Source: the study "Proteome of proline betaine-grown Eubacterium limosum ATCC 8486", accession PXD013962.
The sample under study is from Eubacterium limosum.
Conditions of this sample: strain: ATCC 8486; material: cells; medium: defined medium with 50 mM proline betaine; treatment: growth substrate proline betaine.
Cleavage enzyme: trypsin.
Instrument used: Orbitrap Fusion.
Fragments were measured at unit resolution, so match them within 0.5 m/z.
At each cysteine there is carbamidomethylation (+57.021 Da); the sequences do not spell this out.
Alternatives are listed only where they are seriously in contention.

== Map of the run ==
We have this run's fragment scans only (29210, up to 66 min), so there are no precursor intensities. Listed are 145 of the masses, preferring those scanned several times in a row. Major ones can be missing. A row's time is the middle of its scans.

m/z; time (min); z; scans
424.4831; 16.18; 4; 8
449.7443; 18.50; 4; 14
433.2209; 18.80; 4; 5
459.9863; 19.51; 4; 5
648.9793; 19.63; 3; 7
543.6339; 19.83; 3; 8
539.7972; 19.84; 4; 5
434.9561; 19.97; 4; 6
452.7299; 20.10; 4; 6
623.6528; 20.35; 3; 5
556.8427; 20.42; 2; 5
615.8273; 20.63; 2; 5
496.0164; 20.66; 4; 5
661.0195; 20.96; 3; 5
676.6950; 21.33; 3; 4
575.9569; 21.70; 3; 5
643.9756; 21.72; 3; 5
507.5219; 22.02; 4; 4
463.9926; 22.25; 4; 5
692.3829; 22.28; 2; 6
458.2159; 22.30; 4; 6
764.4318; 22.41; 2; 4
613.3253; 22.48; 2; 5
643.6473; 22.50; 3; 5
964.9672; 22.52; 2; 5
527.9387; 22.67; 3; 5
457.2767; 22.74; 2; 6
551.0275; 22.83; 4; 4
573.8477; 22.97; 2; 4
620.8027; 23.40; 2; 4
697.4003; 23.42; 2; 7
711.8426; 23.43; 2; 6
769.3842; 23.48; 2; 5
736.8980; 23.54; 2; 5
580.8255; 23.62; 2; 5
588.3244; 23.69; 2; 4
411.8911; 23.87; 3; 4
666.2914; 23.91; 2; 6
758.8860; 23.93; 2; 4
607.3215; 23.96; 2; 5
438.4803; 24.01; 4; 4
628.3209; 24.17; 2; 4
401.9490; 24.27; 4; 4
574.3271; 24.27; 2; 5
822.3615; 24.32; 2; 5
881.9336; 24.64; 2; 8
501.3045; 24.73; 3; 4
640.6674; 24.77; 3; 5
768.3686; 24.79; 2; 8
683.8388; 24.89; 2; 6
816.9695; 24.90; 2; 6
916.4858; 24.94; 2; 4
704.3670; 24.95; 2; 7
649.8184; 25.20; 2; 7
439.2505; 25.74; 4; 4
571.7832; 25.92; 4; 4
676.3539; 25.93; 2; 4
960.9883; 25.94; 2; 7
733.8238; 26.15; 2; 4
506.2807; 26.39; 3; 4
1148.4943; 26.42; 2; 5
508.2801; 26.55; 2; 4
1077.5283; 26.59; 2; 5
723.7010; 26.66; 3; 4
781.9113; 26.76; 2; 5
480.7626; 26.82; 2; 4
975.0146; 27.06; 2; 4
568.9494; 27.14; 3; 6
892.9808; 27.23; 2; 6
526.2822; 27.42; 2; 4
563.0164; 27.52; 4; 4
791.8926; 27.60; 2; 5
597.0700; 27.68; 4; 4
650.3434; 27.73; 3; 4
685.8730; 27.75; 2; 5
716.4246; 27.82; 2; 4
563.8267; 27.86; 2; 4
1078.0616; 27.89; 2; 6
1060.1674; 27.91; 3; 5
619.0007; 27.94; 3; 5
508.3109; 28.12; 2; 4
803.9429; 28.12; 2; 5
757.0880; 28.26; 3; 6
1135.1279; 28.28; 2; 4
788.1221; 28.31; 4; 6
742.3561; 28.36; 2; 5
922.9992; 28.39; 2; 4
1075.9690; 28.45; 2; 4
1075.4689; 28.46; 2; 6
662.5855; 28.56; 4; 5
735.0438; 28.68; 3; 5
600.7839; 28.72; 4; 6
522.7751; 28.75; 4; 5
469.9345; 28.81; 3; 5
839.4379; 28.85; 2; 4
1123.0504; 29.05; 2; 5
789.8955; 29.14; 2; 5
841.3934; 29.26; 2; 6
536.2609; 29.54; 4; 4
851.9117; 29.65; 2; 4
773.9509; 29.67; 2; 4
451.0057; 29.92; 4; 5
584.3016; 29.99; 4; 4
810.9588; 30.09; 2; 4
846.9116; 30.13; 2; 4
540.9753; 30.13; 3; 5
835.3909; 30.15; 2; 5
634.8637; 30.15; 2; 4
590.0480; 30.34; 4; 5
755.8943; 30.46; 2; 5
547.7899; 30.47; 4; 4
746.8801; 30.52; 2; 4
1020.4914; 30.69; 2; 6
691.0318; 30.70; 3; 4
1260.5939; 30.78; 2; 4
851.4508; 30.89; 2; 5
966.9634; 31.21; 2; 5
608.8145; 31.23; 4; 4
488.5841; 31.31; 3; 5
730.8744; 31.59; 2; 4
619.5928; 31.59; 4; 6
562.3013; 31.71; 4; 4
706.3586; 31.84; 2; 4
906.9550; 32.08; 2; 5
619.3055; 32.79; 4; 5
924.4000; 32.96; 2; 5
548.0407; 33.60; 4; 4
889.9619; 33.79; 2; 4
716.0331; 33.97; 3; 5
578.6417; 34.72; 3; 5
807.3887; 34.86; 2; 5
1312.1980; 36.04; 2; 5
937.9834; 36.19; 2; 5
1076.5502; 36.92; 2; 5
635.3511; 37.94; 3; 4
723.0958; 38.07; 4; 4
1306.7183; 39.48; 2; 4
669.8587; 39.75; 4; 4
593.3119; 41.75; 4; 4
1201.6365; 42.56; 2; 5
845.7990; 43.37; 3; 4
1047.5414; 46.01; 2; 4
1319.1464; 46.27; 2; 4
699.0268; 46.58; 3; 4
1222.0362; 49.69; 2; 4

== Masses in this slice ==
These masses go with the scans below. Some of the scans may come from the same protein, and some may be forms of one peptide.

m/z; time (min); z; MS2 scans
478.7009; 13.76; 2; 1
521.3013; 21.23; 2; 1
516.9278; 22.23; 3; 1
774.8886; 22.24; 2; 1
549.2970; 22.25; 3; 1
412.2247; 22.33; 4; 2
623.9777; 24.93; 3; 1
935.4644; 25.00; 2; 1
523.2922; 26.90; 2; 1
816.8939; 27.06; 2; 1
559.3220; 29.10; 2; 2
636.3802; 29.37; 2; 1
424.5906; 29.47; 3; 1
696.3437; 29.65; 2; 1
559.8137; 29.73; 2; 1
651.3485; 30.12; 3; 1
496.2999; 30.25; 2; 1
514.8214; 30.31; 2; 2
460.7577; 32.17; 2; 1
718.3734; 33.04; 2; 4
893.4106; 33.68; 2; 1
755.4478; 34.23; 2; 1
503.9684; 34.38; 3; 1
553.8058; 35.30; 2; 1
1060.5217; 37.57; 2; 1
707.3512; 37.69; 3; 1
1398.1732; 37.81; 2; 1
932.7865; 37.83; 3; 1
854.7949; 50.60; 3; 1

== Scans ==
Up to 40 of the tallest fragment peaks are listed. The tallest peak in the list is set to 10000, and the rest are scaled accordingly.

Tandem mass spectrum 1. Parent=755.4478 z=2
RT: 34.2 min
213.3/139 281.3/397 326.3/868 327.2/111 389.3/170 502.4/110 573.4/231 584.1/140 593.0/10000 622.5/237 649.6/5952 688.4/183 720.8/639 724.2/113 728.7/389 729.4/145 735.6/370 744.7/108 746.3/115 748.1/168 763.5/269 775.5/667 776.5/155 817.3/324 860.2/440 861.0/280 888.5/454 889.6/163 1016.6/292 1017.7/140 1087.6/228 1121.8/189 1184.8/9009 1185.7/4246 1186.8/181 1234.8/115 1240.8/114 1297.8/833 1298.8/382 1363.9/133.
Assignments:
213.3	b2
326.3	b3
389.3	y3
502.4	y4
573.4	y5
593.0	y11++
622.5	b6
649.6	y12++
688.4	y6
735.6	b7
775.5	y7
776.5	y7 M+1
888.5	y8
889.6	y8 M+1
1016.6	y9
1017.7	y9 M+1
1087.6	y10
1121.8	b11
1184.8	y11
1185.7	y11 M+1
1234.8	b12
1297.8	y12
1298.8	y12 M+1
1363.9	b13
Possible peptides: {"IVIPAQISDALLEK": 0.99}

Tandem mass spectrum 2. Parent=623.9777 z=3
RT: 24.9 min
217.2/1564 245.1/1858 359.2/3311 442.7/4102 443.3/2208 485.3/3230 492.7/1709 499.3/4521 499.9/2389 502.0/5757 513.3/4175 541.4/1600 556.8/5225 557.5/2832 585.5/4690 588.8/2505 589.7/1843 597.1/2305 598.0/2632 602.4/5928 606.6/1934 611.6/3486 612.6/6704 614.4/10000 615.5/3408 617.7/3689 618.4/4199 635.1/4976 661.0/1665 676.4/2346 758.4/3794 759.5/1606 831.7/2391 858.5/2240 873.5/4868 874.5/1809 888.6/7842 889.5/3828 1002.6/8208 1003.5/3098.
Assignments:
245.1	y4++
359.2	y3
442.7	b7++
499.3	b8++
556.8	b9++
585.5	b10++
602.4	y5
618.4	precursor-H2O+++
635.1	b11++
758.4	y7
759.5	y7 M+1
831.7	y14++
873.5	y8
874.5	y8 M+1
Possible peptides: {"AHNREEFIDGVNEALR": 0.99}

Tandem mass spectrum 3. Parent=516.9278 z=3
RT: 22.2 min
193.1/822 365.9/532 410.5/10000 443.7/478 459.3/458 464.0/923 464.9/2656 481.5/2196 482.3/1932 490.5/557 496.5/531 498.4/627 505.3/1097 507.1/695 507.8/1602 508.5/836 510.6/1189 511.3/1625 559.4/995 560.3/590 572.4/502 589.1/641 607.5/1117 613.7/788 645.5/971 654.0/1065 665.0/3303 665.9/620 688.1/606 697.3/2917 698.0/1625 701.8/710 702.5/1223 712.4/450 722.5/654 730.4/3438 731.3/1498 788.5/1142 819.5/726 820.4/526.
Assignments:
193.1	a2
365.9	b6++
410.5	y7++
511.3	precursor-H2O+++
559.4	y5
589.1	b10++
607.5	y10++
645.5	b11++
665.0	y11++
712.4	b6-H2O
722.5	y6
730.4	b6
731.3	b6 M+1
819.5	y7
Possible peptides: {"GYDKEHPYGELLK": 0.99}

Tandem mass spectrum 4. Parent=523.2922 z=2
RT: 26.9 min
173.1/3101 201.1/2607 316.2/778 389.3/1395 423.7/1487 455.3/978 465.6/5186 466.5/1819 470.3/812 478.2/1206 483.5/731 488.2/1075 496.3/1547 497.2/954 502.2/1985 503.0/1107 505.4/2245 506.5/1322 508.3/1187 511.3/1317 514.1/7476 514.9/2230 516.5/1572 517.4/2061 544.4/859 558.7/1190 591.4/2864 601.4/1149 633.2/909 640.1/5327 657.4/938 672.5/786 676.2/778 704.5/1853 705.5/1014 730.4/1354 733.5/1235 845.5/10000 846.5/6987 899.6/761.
Assignments:
173.1	a2
201.1	b2
316.2	b3
389.3	y3
502.2	y4
514.1	precursor-H2O++
544.4	b5
601.4	y5
657.4	b6
730.4	y6
845.5	y7
846.5	y7 M+1
899.6	b8
Possible peptides: {"SLDEVILEK": 0.99}

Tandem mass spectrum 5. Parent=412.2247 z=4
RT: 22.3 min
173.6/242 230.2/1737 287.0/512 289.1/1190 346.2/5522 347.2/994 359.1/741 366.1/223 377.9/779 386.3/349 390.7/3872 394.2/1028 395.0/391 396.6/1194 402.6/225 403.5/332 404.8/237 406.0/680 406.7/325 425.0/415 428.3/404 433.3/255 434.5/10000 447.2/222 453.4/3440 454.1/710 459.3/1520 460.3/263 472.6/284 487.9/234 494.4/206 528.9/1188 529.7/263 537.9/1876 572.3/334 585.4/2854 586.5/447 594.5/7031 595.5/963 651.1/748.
Assignments:
230.2	b4++ or y5++
289.1	y3
346.2	y4
396.6	b11+++
434.5	b12+++
453.4	b13+++
459.3	y5 or b4
494.4	b9++
528.9	b10-H2O++
537.9	b10++
572.3	y6
585.4	b11-H2O++ or y12-H2O++
594.5	y12++ or b11++
651.1	b12++
Possible peptides: {"SPHHTISNISLIGGGR": 0.99}

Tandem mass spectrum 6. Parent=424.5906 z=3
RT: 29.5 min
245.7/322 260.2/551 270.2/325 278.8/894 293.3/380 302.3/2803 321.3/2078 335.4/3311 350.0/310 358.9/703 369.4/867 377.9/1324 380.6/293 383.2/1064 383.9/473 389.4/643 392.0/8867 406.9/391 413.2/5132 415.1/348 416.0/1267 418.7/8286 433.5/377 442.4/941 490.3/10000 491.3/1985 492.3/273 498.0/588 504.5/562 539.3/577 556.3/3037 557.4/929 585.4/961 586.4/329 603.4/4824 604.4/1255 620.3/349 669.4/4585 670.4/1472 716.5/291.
Assignments:
245.7	y4++
260.2	y2
278.8	b5++
302.3	y5++
335.4	b6++
358.9	y6++
389.4	y3
392.0	b7++
416.0	y7++
418.7	precursor-H2O+++
442.4	b4 or b8++
490.3	y4
491.3	y4 M+1
539.3	b5-NH3
556.3	b5
557.4	b5 M+1
585.4	y5-H2O
603.4	y5
604.4	y5 M+1
669.4	b6
670.4	b6 M+1
716.5	y6
Possible peptides: {"DKVVNILTELK": 0.99}

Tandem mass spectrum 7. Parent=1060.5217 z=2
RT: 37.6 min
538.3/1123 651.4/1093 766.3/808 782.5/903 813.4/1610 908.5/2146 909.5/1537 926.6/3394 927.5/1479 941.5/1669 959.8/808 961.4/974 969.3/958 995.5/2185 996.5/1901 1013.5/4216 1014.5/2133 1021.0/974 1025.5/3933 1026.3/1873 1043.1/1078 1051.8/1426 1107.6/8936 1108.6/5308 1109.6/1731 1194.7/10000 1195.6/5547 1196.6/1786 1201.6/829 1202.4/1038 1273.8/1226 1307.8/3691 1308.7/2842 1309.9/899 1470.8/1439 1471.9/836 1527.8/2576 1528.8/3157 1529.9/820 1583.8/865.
Assignments:
538.3	y4
651.4	y5
782.5	y6
813.4	b7
908.5	b8-H2O
926.6	b8
927.5	b8 M+1
995.5	b9-H2O
1013.5	b9
1014.5	b9 M+1
1025.5	y17++
1051.8	precursor-H2O++
1107.6	y9
1108.6	y9 M+1
1194.7	y10
1195.6	y10 M+1
1307.8	y11
1308.7	y11 M+1
1470.8	y12
1471.9	y12 M+1
1527.8	y13
Possible peptides: {"AQETYGYLSPDLMLYISR": 0.99}

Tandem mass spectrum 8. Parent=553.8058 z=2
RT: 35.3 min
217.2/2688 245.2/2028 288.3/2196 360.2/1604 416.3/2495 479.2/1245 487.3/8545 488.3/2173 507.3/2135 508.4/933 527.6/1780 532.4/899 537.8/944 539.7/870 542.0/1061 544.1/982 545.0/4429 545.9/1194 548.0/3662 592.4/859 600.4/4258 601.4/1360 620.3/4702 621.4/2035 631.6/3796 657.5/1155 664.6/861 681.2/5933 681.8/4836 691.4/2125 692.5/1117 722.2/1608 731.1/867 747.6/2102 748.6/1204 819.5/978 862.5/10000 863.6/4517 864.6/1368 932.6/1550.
Assignments:
217.2	a2
245.2	b2
288.3	y2
360.2	b3
416.3	y3
479.2	a4 or y8-H2O++
487.3	y4
488.3	y4 M+1
507.3	b4
508.4	b4 M+1
545.0	precursor-H2O++
592.4	a5
600.4	y5
601.4	y5 M+1
620.3	b5
621.4	b5 M+1
691.4	b6
692.5	b6 M+1
747.6	y6
748.6	y6 M+1
819.5	b7
862.5	y7
863.6	y7 M+1
932.6	b8
Possible peptides: {"MLDFLAQLR": 0.99}

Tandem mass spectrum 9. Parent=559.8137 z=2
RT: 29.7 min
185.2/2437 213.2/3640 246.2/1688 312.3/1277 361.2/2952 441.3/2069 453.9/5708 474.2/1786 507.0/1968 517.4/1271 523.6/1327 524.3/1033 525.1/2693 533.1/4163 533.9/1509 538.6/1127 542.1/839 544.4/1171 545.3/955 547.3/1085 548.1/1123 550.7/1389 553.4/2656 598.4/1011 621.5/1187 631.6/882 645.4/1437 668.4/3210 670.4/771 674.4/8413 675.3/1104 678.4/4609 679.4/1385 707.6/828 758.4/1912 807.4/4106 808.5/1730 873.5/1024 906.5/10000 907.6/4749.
Assignments:
185.2	a2
213.2	b2
246.2	y2
312.3	b3
361.2	y3
441.3	b4
453.9	y8++
474.2	y4
621.5	y5
645.4	b6
678.4	y6
679.4	y6 M+1
758.4	b7
807.4	y7
808.5	y7 M+1
873.5	b8
906.5	y8
907.6	y8 M+1
Possible peptides: {"IVVEGFLN(+0.98)AR": 0.99}

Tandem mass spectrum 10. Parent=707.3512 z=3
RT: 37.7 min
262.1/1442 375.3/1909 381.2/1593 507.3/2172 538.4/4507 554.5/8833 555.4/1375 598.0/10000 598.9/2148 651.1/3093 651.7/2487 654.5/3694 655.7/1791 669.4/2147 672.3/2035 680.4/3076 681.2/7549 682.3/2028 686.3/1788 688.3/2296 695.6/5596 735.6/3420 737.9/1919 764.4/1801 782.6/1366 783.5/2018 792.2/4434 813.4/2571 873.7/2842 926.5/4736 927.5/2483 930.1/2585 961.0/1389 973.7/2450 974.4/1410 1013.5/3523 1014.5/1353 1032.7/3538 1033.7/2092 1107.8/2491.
The same neutral mass as scan 7, at another charge and at about the same time. The peaks in common include scan 7's b7, b8, b9, y4, y6 and y9.
Assignments:
262.1	y2
375.3	y3
507.3	b9++
538.4	y4
554.5	y9++
598.0	y10++
654.5	y11++
735.6	b13++
764.4	y13++ or y6-H2O
782.6	y6
792.2	b14++
813.4	b7
873.7	b15++
926.5	b8
927.5	b8 M+1
930.1	b16++
961.0	y16++
973.7	b17++
1013.5	b9
1014.5	b9 M+1
1107.8	y9
Possible peptides: {"AQETYGYLSPDLMLYISR": 0.99}

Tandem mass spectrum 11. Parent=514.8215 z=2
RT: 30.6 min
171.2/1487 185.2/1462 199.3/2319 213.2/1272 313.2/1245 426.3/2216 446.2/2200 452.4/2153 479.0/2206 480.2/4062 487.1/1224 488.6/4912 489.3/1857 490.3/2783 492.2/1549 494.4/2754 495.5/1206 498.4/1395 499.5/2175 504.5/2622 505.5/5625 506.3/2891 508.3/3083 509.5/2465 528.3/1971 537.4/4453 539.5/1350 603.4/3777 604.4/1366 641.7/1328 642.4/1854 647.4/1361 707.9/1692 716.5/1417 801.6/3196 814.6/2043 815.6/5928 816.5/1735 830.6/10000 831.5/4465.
Relative to scan 6, the neutral mass is about 243.12 Da lighter. Shared peaks include that scan's y4, y5 and y6. Shifted by that mass: that scan's b5 to 313.2 (b3 here), b6 to 426.3 (b4 here).
Assignments:
171.2	a2
199.3	b2
313.2	b3
426.3	b4
490.3	y4
505.5	precursor-H2O++
539.5	b5
603.4	y5
604.4	y5 M+1
716.5	y6
830.6	y7
831.5	y7 M+1
Possible peptides: {"VVNILTELK": 0.99}

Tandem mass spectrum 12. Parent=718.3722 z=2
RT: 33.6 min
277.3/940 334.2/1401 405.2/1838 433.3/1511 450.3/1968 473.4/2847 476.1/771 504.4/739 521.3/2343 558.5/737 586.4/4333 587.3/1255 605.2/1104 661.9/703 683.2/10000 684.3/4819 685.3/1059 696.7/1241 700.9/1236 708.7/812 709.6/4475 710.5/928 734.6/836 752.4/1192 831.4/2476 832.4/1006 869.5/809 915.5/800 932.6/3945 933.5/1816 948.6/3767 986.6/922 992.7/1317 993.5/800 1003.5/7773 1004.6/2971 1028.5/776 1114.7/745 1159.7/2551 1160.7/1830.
Assignments:
277.3	b2
334.2	b3
405.2	a4
433.3	b4
450.3	y3
504.4	b5
521.3	y4
605.2	b6
661.9	y11++
709.6	precursor-H2O++
752.4	b7
831.4	y6
832.4	y6 M+1
932.6	y7
933.5	y7 M+1
986.6	b9
1003.5	y8
1004.6	y8 M+1
1114.7	b10
1159.7	y10
1160.7	y10 M+1
Possible peptides: {"IYGVATFYAQFR": 0.99}

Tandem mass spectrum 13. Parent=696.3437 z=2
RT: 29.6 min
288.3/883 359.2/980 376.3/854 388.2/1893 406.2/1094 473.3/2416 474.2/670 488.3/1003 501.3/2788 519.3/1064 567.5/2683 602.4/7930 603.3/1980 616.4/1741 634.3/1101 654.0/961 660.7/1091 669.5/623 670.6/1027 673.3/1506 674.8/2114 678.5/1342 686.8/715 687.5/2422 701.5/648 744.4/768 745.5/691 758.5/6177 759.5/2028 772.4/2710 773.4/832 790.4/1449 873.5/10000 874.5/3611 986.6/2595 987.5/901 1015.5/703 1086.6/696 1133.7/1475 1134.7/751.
Against scan 2, the neutral mass is about 478.24 Da lighter. Recurring here: that scan's y3, y5, y7 and y8.
Assignments:
288.3	y2
359.2	y3
388.2	b3-H2O
406.2	b3
488.3	y4
501.3	b4-H2O
519.3	b4
567.5	y10++
602.4	y5
603.3	y5 M+1
616.4	b5-H2O
634.3	b5
673.3	b6-H2O
687.5	precursor-H2O++
701.5	y6
758.5	y7
759.5	y7 M+1
772.4	b7-H2O
773.4	b7-H2O M+1
790.4	b7
873.5	y8
874.5	y8 M+1
986.6	y9
987.5	y9 M+1
1015.5	b9-H2O
1086.6	b10-H2O
1133.7	y10
1134.7	y10 M+1
Possible peptides: {"EEFIDGVNEALR": 0.99}

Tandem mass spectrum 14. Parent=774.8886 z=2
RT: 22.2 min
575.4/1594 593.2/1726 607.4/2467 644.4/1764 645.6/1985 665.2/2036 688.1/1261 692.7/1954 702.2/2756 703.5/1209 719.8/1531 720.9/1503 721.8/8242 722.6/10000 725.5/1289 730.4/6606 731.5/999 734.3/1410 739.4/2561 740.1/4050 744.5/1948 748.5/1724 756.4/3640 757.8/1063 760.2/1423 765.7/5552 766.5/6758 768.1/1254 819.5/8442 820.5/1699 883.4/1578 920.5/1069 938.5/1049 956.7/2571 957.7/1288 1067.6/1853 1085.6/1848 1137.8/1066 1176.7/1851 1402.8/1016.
Same neutral mass as scan 3, at another charge and at about the same time. Shared peaks include that scan's b6, y6, y7, y10++ and y11++.
Assignments:
575.4	b5-H2O
593.2	b5
607.4	y10++
665.2	y11++
722.6	y6
730.4	b6
731.5	b6 M+1
765.7	precursor-H2O++
819.5	y7
820.5	y7 M+1
938.5	y8-H2O
956.7	y8
957.7	y8 M+1
1067.6	y9-H2O
1085.6	y9
1176.7	b10
1402.8	b12
Possible peptides: {"GYDKEHPYGELLK": 0.99}

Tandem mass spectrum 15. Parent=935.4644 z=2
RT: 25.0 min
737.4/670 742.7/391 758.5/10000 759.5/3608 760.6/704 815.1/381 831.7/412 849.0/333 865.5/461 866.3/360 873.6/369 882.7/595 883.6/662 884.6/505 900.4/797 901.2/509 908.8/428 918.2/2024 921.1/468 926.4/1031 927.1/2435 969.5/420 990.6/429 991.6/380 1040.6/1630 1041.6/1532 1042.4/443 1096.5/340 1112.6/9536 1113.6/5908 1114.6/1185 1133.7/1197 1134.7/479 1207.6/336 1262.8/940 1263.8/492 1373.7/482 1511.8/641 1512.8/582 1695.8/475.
Relative to scan 13, this peptide measures about 478.24 Da heavier. Recurring here: that scan's y7, y8 and y10. Moved by the same mass: that scan's b5 to 1112.6 (b9 here).
Assignments:
737.4	b6
758.5	y7
759.5	y7 M+1
873.6	y8
926.4	precursor-H2O++
1112.6	b9
1113.6	b9 M+1
1133.7	y10
1134.7	y10 M+1
1262.8	y11
1263.8	y11 M+1
1373.7	y12-H2O
1511.8	b13
1512.8	b13 M+1
1695.8	b15
Possible peptides: {"AHNREEFIDGVNEALR": 0.99}

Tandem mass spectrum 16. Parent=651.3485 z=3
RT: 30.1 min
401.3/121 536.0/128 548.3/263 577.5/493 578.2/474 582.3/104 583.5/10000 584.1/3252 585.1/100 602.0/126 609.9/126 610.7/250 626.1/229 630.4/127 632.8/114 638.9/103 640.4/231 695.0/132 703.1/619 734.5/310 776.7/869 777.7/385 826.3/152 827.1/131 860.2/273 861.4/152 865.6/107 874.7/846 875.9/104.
Assignments:
548.3	b5
583.5	y17+++
703.1	y14++
734.5	y8
776.7	y15++
860.2	b17++
874.7	y17++
Possible peptides: {"GFPVFIKPSNMGSSVGISK": 0.90}

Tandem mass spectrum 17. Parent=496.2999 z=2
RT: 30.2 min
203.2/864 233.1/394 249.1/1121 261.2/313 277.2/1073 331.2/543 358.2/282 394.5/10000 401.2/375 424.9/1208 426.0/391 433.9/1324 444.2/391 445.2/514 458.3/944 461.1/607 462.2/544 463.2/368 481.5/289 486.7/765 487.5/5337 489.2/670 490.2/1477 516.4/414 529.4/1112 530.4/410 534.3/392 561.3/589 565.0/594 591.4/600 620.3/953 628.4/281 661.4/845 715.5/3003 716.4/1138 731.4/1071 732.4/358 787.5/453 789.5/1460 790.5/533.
Assignments:
249.1	a2
277.2	b2
401.2	y3
445.2	b4-H2O
458.3	y4
487.5	precursor-H2O++
516.4	b5-H2O
529.4	y5
530.4	y5 M+1
534.3	b5
591.4	b6
628.4	y6
715.5	y7
716.4	y7 M+1
789.5	a8
Possible peptides: {"IYSVAGLLR": 0.99}

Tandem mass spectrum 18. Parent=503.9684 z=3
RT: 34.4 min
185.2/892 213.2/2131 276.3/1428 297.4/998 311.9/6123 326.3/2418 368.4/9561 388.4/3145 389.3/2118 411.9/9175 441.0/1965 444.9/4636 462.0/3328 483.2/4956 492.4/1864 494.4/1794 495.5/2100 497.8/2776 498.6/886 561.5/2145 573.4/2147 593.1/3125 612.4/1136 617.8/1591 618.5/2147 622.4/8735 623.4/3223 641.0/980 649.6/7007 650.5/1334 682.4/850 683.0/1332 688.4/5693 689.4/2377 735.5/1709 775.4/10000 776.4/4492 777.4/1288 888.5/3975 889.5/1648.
Same neutral mass as scan 1, at another charge and at about the same time. Shared peaks include that scan's b7, y3, y5, y6, y7, y8, y11++ and y12++.
Assignments:
185.2	a2
213.2	b2
276.3	y2
326.3	b3
368.4	b7++
388.4	y7++
389.3	y3
411.9	b8++
444.9	y8++
494.4	b5
561.5	b11++
573.4	y5
593.1	y11++
617.8	b12++
622.4	b6
623.4	b6 M+1
649.6	y12++
682.4	b13++
688.4	y6
689.4	y6 M+1
735.5	b7
775.4	y7
776.4	y7 M+1
888.5	y8
889.5	y8 M+1
Possible peptides: {"IVIPAQISDALLEK": 0.99}

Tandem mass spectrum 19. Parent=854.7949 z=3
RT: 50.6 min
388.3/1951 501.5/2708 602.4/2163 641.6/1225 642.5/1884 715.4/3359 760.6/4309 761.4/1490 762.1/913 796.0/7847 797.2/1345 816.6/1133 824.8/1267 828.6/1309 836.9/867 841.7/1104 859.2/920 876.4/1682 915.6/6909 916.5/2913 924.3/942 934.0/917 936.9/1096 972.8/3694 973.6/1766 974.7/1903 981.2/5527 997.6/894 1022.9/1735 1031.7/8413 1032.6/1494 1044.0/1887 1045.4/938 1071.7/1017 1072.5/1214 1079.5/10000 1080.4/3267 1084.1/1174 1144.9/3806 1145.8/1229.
Assignments:
388.3	y3
501.5	y4
602.4	y5 or b5
715.4	y6
760.6	b14++
796.0	b15++
824.8	b16++
828.6	y7
859.2	b17-H2O++
915.6	y8
916.5	y8 M+1
972.8	y9
973.6	y9 M+1
981.2	y19++ or b19++
1022.9	b20-H2O++
1031.7	b20++
1071.7	b10
1144.9	b22++
Possible peptides: {"FPELDAVLDAYADVAGSLITILQK": 0.90}

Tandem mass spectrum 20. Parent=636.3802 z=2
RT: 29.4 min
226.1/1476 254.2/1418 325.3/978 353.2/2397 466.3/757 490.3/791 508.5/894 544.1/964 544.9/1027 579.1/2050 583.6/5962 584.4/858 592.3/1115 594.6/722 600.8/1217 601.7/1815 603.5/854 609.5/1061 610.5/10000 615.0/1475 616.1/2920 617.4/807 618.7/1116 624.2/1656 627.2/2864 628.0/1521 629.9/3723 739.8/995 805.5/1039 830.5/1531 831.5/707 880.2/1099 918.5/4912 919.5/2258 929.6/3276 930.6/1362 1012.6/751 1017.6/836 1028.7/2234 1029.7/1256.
Relative to scan 11, the neutral mass is about 243.12 Da heavier. Shared peaks include that scan's y4, y5 and y7.
Assignments:
226.1	b2-H2O
325.3	b3-H2O
490.3	y4
579.1	y10++
603.5	y5
627.2	precursor-H2O++
830.5	y7
831.5	y7 M+1
929.6	y8
930.6	y8 M+1
1012.6	b9
1028.7	y9
1029.7	y9 M+1
Possible peptides: {"DKVVNILTELK": 0.99}

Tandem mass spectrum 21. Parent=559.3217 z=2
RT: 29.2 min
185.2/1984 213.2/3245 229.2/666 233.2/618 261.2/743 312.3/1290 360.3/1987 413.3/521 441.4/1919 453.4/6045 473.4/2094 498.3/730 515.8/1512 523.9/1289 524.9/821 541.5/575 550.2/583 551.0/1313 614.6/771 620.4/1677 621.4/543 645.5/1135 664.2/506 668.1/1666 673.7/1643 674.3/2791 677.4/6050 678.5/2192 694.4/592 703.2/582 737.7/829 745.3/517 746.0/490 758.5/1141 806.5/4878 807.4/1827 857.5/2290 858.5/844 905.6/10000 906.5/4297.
Compared with scan 9, this peptide measures about 0.98 Da lighter. Shared peaks include that scan's b2, b3, b4, b6, b7 and y8++.
Assignments:
185.2	a2
213.2	b2
229.2	y2-NH3
312.3	b3
360.3	y3
413.3	a4
441.4	b4
453.4	y8++
473.4	y4
498.3	b5
620.4	y5
621.4	y5 M+1
645.5	b6
677.4	y6
678.5	y6 M+1
758.5	b7
806.5	y7
807.4	y7 M+1
905.6	y8
906.5	y8 M+1
Possible peptides: {"IVVEGFLNAR": 0.99}

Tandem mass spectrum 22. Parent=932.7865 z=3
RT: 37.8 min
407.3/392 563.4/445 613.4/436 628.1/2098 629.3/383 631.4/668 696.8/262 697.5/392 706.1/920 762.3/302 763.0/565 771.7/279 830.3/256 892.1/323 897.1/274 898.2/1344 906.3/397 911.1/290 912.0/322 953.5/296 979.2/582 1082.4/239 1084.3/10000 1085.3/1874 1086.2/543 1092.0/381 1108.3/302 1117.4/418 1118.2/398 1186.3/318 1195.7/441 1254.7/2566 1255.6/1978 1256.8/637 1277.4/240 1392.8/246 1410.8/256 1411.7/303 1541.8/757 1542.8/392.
Assignments:
407.3	y3
563.4	b5
628.1	y11++
706.1	b12++
979.2	y17++
1082.4	b9
1117.4	y19++
1195.7	b10
1254.7	y11
1255.6	y11 M+1
1410.8	b12
1541.8	b13
1542.8	b13 M+1
Possible peptides: {"ATYNIYINEINTMPGFTNISMYPK via the M+1 peak": 0.90}

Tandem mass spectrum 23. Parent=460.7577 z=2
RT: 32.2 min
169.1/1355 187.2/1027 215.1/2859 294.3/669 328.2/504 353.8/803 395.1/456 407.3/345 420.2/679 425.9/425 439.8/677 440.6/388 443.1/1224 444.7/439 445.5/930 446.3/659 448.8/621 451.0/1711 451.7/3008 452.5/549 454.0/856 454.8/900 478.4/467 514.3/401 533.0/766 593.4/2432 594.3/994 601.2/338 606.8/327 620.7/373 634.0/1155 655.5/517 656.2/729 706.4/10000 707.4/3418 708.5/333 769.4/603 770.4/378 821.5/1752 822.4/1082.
Assignments:
187.2	a2
215.1	b2
294.3	y2
328.2	b3
353.8	y6++
407.3	y3
451.7	precursor-H2O++
478.4	y4
514.3	b5
593.4	y5
594.3	y5 M+1
706.4	y6
707.4	y6 M+1
821.5	y7
822.4	y7 M+1
Possible peptides: {"VDIDALFK": 0.99}

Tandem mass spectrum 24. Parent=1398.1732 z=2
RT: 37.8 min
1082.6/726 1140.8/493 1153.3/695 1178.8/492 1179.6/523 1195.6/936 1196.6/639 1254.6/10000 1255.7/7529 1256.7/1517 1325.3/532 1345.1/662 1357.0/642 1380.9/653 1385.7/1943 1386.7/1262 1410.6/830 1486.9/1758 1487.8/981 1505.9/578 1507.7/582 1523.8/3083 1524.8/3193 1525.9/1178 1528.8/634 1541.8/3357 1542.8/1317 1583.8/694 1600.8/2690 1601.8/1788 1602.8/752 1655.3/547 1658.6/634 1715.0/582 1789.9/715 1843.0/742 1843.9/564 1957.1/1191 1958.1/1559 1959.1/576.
Assignments:
1178.8	b10-NH3
1195.6	b10
1196.6	b10 M+1
1254.6	y11
1255.7	y11 M+1
1385.7	y12
1386.7	y12 M+1
1410.6	b12
1486.9	y13
1487.8	y13 M+1
1523.8	b13-H2O
1524.8	b13-NH3
1525.9	b13-NH3 M+1
1541.8	b13
1542.8	b13 M+1
1583.8	y14-NH3
1600.8	y14
1601.8	y14 M+1
1957.1	y17
1958.1	y17 M+1
Possible peptides: {"ATYNIYINEINTMPGFTNISMYPK": 0.90}

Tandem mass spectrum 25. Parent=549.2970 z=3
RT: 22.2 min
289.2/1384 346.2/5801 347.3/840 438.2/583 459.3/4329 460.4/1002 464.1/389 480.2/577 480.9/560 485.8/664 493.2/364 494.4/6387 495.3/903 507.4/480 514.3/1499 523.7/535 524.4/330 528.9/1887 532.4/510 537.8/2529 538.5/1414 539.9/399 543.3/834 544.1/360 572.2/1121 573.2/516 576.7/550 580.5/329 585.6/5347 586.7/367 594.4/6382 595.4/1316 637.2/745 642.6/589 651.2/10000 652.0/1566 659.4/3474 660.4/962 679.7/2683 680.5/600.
Same neutral mass as scan 5, at another charge and at about the same time. The peaks in common include that scan's b9++, b10++, b12++, y3, y4 and y6.
Assignments:
289.2	y3
346.2	y4
459.3	y5
460.4	y5 M+1
494.4	b9++
528.9	b10-H2O++
537.8	b10++
543.3	precursor-H2O+++
572.2	y6
573.2	y6 M+1
594.4	y12++ or b11++
651.2	b12++
659.4	y7
660.4	y7 M+1
679.7	b13++
Possible peptides: {"SPHHTISNISLIGGGR": 0.99}

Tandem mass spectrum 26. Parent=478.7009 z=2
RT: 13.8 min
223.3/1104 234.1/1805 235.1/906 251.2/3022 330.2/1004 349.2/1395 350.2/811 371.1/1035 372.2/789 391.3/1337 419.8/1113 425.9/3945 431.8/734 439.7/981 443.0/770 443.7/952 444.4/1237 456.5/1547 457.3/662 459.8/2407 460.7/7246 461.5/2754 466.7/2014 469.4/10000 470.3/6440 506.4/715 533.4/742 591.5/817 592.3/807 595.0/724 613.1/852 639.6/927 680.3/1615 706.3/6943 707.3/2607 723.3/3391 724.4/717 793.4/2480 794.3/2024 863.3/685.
Assignments:
234.1	y2
251.2	b2
349.2	y3
469.4	precursor-H2O++
706.3	y6
707.3	y6 M+1
723.3	b6
724.4	b6 M+1
793.4	y7
Possible peptides: {"YSDNQDSK": 0.99}

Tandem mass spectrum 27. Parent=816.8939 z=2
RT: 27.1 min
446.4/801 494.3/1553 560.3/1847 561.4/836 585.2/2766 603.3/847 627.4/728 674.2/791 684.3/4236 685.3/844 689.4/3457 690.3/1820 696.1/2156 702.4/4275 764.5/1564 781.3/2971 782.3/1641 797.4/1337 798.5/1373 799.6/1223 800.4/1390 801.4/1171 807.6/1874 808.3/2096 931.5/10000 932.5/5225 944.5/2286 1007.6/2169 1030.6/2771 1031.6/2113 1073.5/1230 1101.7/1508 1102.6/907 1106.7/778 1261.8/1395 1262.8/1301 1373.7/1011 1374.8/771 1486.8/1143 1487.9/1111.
Assignments:
446.4	y4
560.3	y5
561.4	y5 M+1
585.2	b5-H2O
603.3	b5
674.2	a6
684.3	b6-H2O
685.3	b6-H2O M+1
689.4	y6
690.3	y6 M+1
696.1	y12++
702.4	b6
797.4	b7-H2O
800.4	y7-H2O
931.5	y8
932.5	y8 M+1
944.5	b8
1030.6	y9
1031.6	y9 M+1
1073.5	b9
1101.7	y10
1102.6	y10 M+1
1261.8	y11
1262.8	y11 M+1
1373.7	b12 or y12-NH3
1486.8	b13 or y13-NH3
Possible peptides: {"EIECAVLEENGEIK": 0.99}

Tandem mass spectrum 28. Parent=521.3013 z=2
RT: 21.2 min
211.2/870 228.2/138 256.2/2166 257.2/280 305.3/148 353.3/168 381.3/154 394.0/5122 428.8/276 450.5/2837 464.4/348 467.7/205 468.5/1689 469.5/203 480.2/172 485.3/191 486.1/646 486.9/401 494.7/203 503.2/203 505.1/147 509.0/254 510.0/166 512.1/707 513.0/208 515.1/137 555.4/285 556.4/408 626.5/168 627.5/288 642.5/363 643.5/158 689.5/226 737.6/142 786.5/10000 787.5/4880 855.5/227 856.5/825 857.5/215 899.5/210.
Assignments:
256.2	b3
305.3	y3
394.0	y8++
450.5	y9++
503.2	y5
689.5	y7
786.5	y8
787.5	y8 M+1
899.5	y9
Possible peptides: {"AAIPGEVVASK": 0.99}

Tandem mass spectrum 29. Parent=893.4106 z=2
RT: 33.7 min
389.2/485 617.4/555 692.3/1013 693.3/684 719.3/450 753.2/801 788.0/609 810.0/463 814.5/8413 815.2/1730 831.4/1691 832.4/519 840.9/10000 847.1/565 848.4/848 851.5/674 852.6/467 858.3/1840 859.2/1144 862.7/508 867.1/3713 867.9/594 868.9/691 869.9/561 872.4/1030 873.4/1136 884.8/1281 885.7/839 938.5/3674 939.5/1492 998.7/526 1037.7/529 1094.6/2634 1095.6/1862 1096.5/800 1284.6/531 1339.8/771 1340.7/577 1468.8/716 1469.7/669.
Assignments:
617.4	y5
692.3	b5
831.4	b7-NH3
832.4	b7-NH3 M+1
848.4	b7
851.5	y7
852.6	y7 M+1
938.5	y8
939.5	y8 M+1
1037.7	y9
1094.6	y10
1095.6	y10 M+1
1339.8	y12
1340.7	y12 M+1
1468.8	y13
1469.7	y13 M+1
Possible peptides: {"MWENMGVSYAELVEK": 0.99}

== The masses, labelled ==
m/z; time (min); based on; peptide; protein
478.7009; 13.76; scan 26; YSDNQDSK; ddl
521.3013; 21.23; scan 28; AAIPGEVVASK; ddl
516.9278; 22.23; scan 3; GYDKEHPYGELLK; DUF2461 domain-containing protein (A0ABT5UMF8)
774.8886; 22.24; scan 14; GYDKEHPYGELLK; DUF2461 domain-containing protein (A0ABT5UMF8)
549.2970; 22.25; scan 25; SPHHTISNISLIGGGR; Magnesium chelatase (A0AAC9W4A0)
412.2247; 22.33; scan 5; SPHHTISNISLIGGGR; Magnesium chelatase (A0AAC9W4A0)
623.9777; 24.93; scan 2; AHNREEFIDGVNEALR; ddl
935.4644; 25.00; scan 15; AHNREEFIDGVNEALR; ddl
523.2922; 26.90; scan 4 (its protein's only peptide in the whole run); SLDEVILEK; TIGR03936 family radical SAM-associated protein (A0ABT5UNL4) (rests on one peptide)
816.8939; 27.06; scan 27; EIECAVLEENGEIK; ddl
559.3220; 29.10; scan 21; IVVEGFLNAR; ddl
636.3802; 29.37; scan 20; DKVVNILTELK; NADH-quinone oxidoreductase subunit E (A0AAC9QUD2)
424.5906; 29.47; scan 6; DKVVNILTELK; NADH-quinone oxidoreductase subunit E (A0AAC9QUD2)
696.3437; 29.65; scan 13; EEFIDGVNEALR; ddl
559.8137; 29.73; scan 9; IVVEGFLN(+0.98)AR; ddl
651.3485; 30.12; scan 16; GFPVFIKPSNMGSSVGISK; ddl
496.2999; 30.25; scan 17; IYSVAGLLR; Magnesium chelatase (A0AAC9W4A0)
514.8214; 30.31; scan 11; VVNILTELK; NADH-quinone oxidoreductase subunit E (A0AAC9QUD2)
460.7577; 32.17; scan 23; VDIDALFK; Magnesium chelatase (A0AAC9W4A0)
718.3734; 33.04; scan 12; IYGVATFYAQFR; NADH-quinone oxidoreductase subunit E (A0AAC9QUD2)
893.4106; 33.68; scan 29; MWENMGVSYAELVEK; ddl
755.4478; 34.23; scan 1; IVIPAQISDALLEK; ddl
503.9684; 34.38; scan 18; IVIPAQISDALLEK; ddl
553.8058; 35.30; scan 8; MLDFLAQLR; DUF2461 domain-containing protein (A0ABT5UMF8)
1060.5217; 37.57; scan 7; AQETYGYLSPDLMLYISR; NADH-quinone oxidoreductase subunit E (A0AAC9QUD2)
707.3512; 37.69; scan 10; AQETYGYLSPDLMLYISR; NADH-quinone oxidoreductase subunit E (A0AAC9QUD2)
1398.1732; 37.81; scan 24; ATYNIYINEINTMPGFTNISMYPK; ddl
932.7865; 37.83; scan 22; ATYNIYINEINTMPGFTNISMYPK via the M+1 peak; ddl
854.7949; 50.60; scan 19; FPELDAVLDAYADVAGSLITILQK; NADH-quinone oxidoreductase subunit E (A0AAC9QUD2)

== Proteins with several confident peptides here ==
- Scans 1, 2, 9, 13, 15, 16, 18, 21, 22, 24, 26, 27, 28 and 29: 10 peptides of D-alanine--D-alanine ligase (ddl, A0A6N2Z8H5). These scans cover residues 330-364, 369-403, 412-433 and 460-498 of its 510 residues.
- Scans 3, 8 and 14: 2 peptides of DUF2461 domain-containing protein (PTZ04_02920, A0ABT5UMF8). These scans cover residues 7-15 and 164-176 of its 228 residues.
- Scans 5, 17, 23 and 25: 3 peptides of Magnesium chelatase (B2M23_19155, A0AAC9W4A0). These scans cover residues 178-185, 254-262 and 274-289 of its 510 residues.
- Scans 6, 7, 10, 11, 12, 19 and 20: 5 peptides of NADH-quinone oxidoreductase subunit E (B2M23_10125, A0AAC9QUD2). These scans cover residues 21-62, 71-82 and 158-168 of its 172 residues.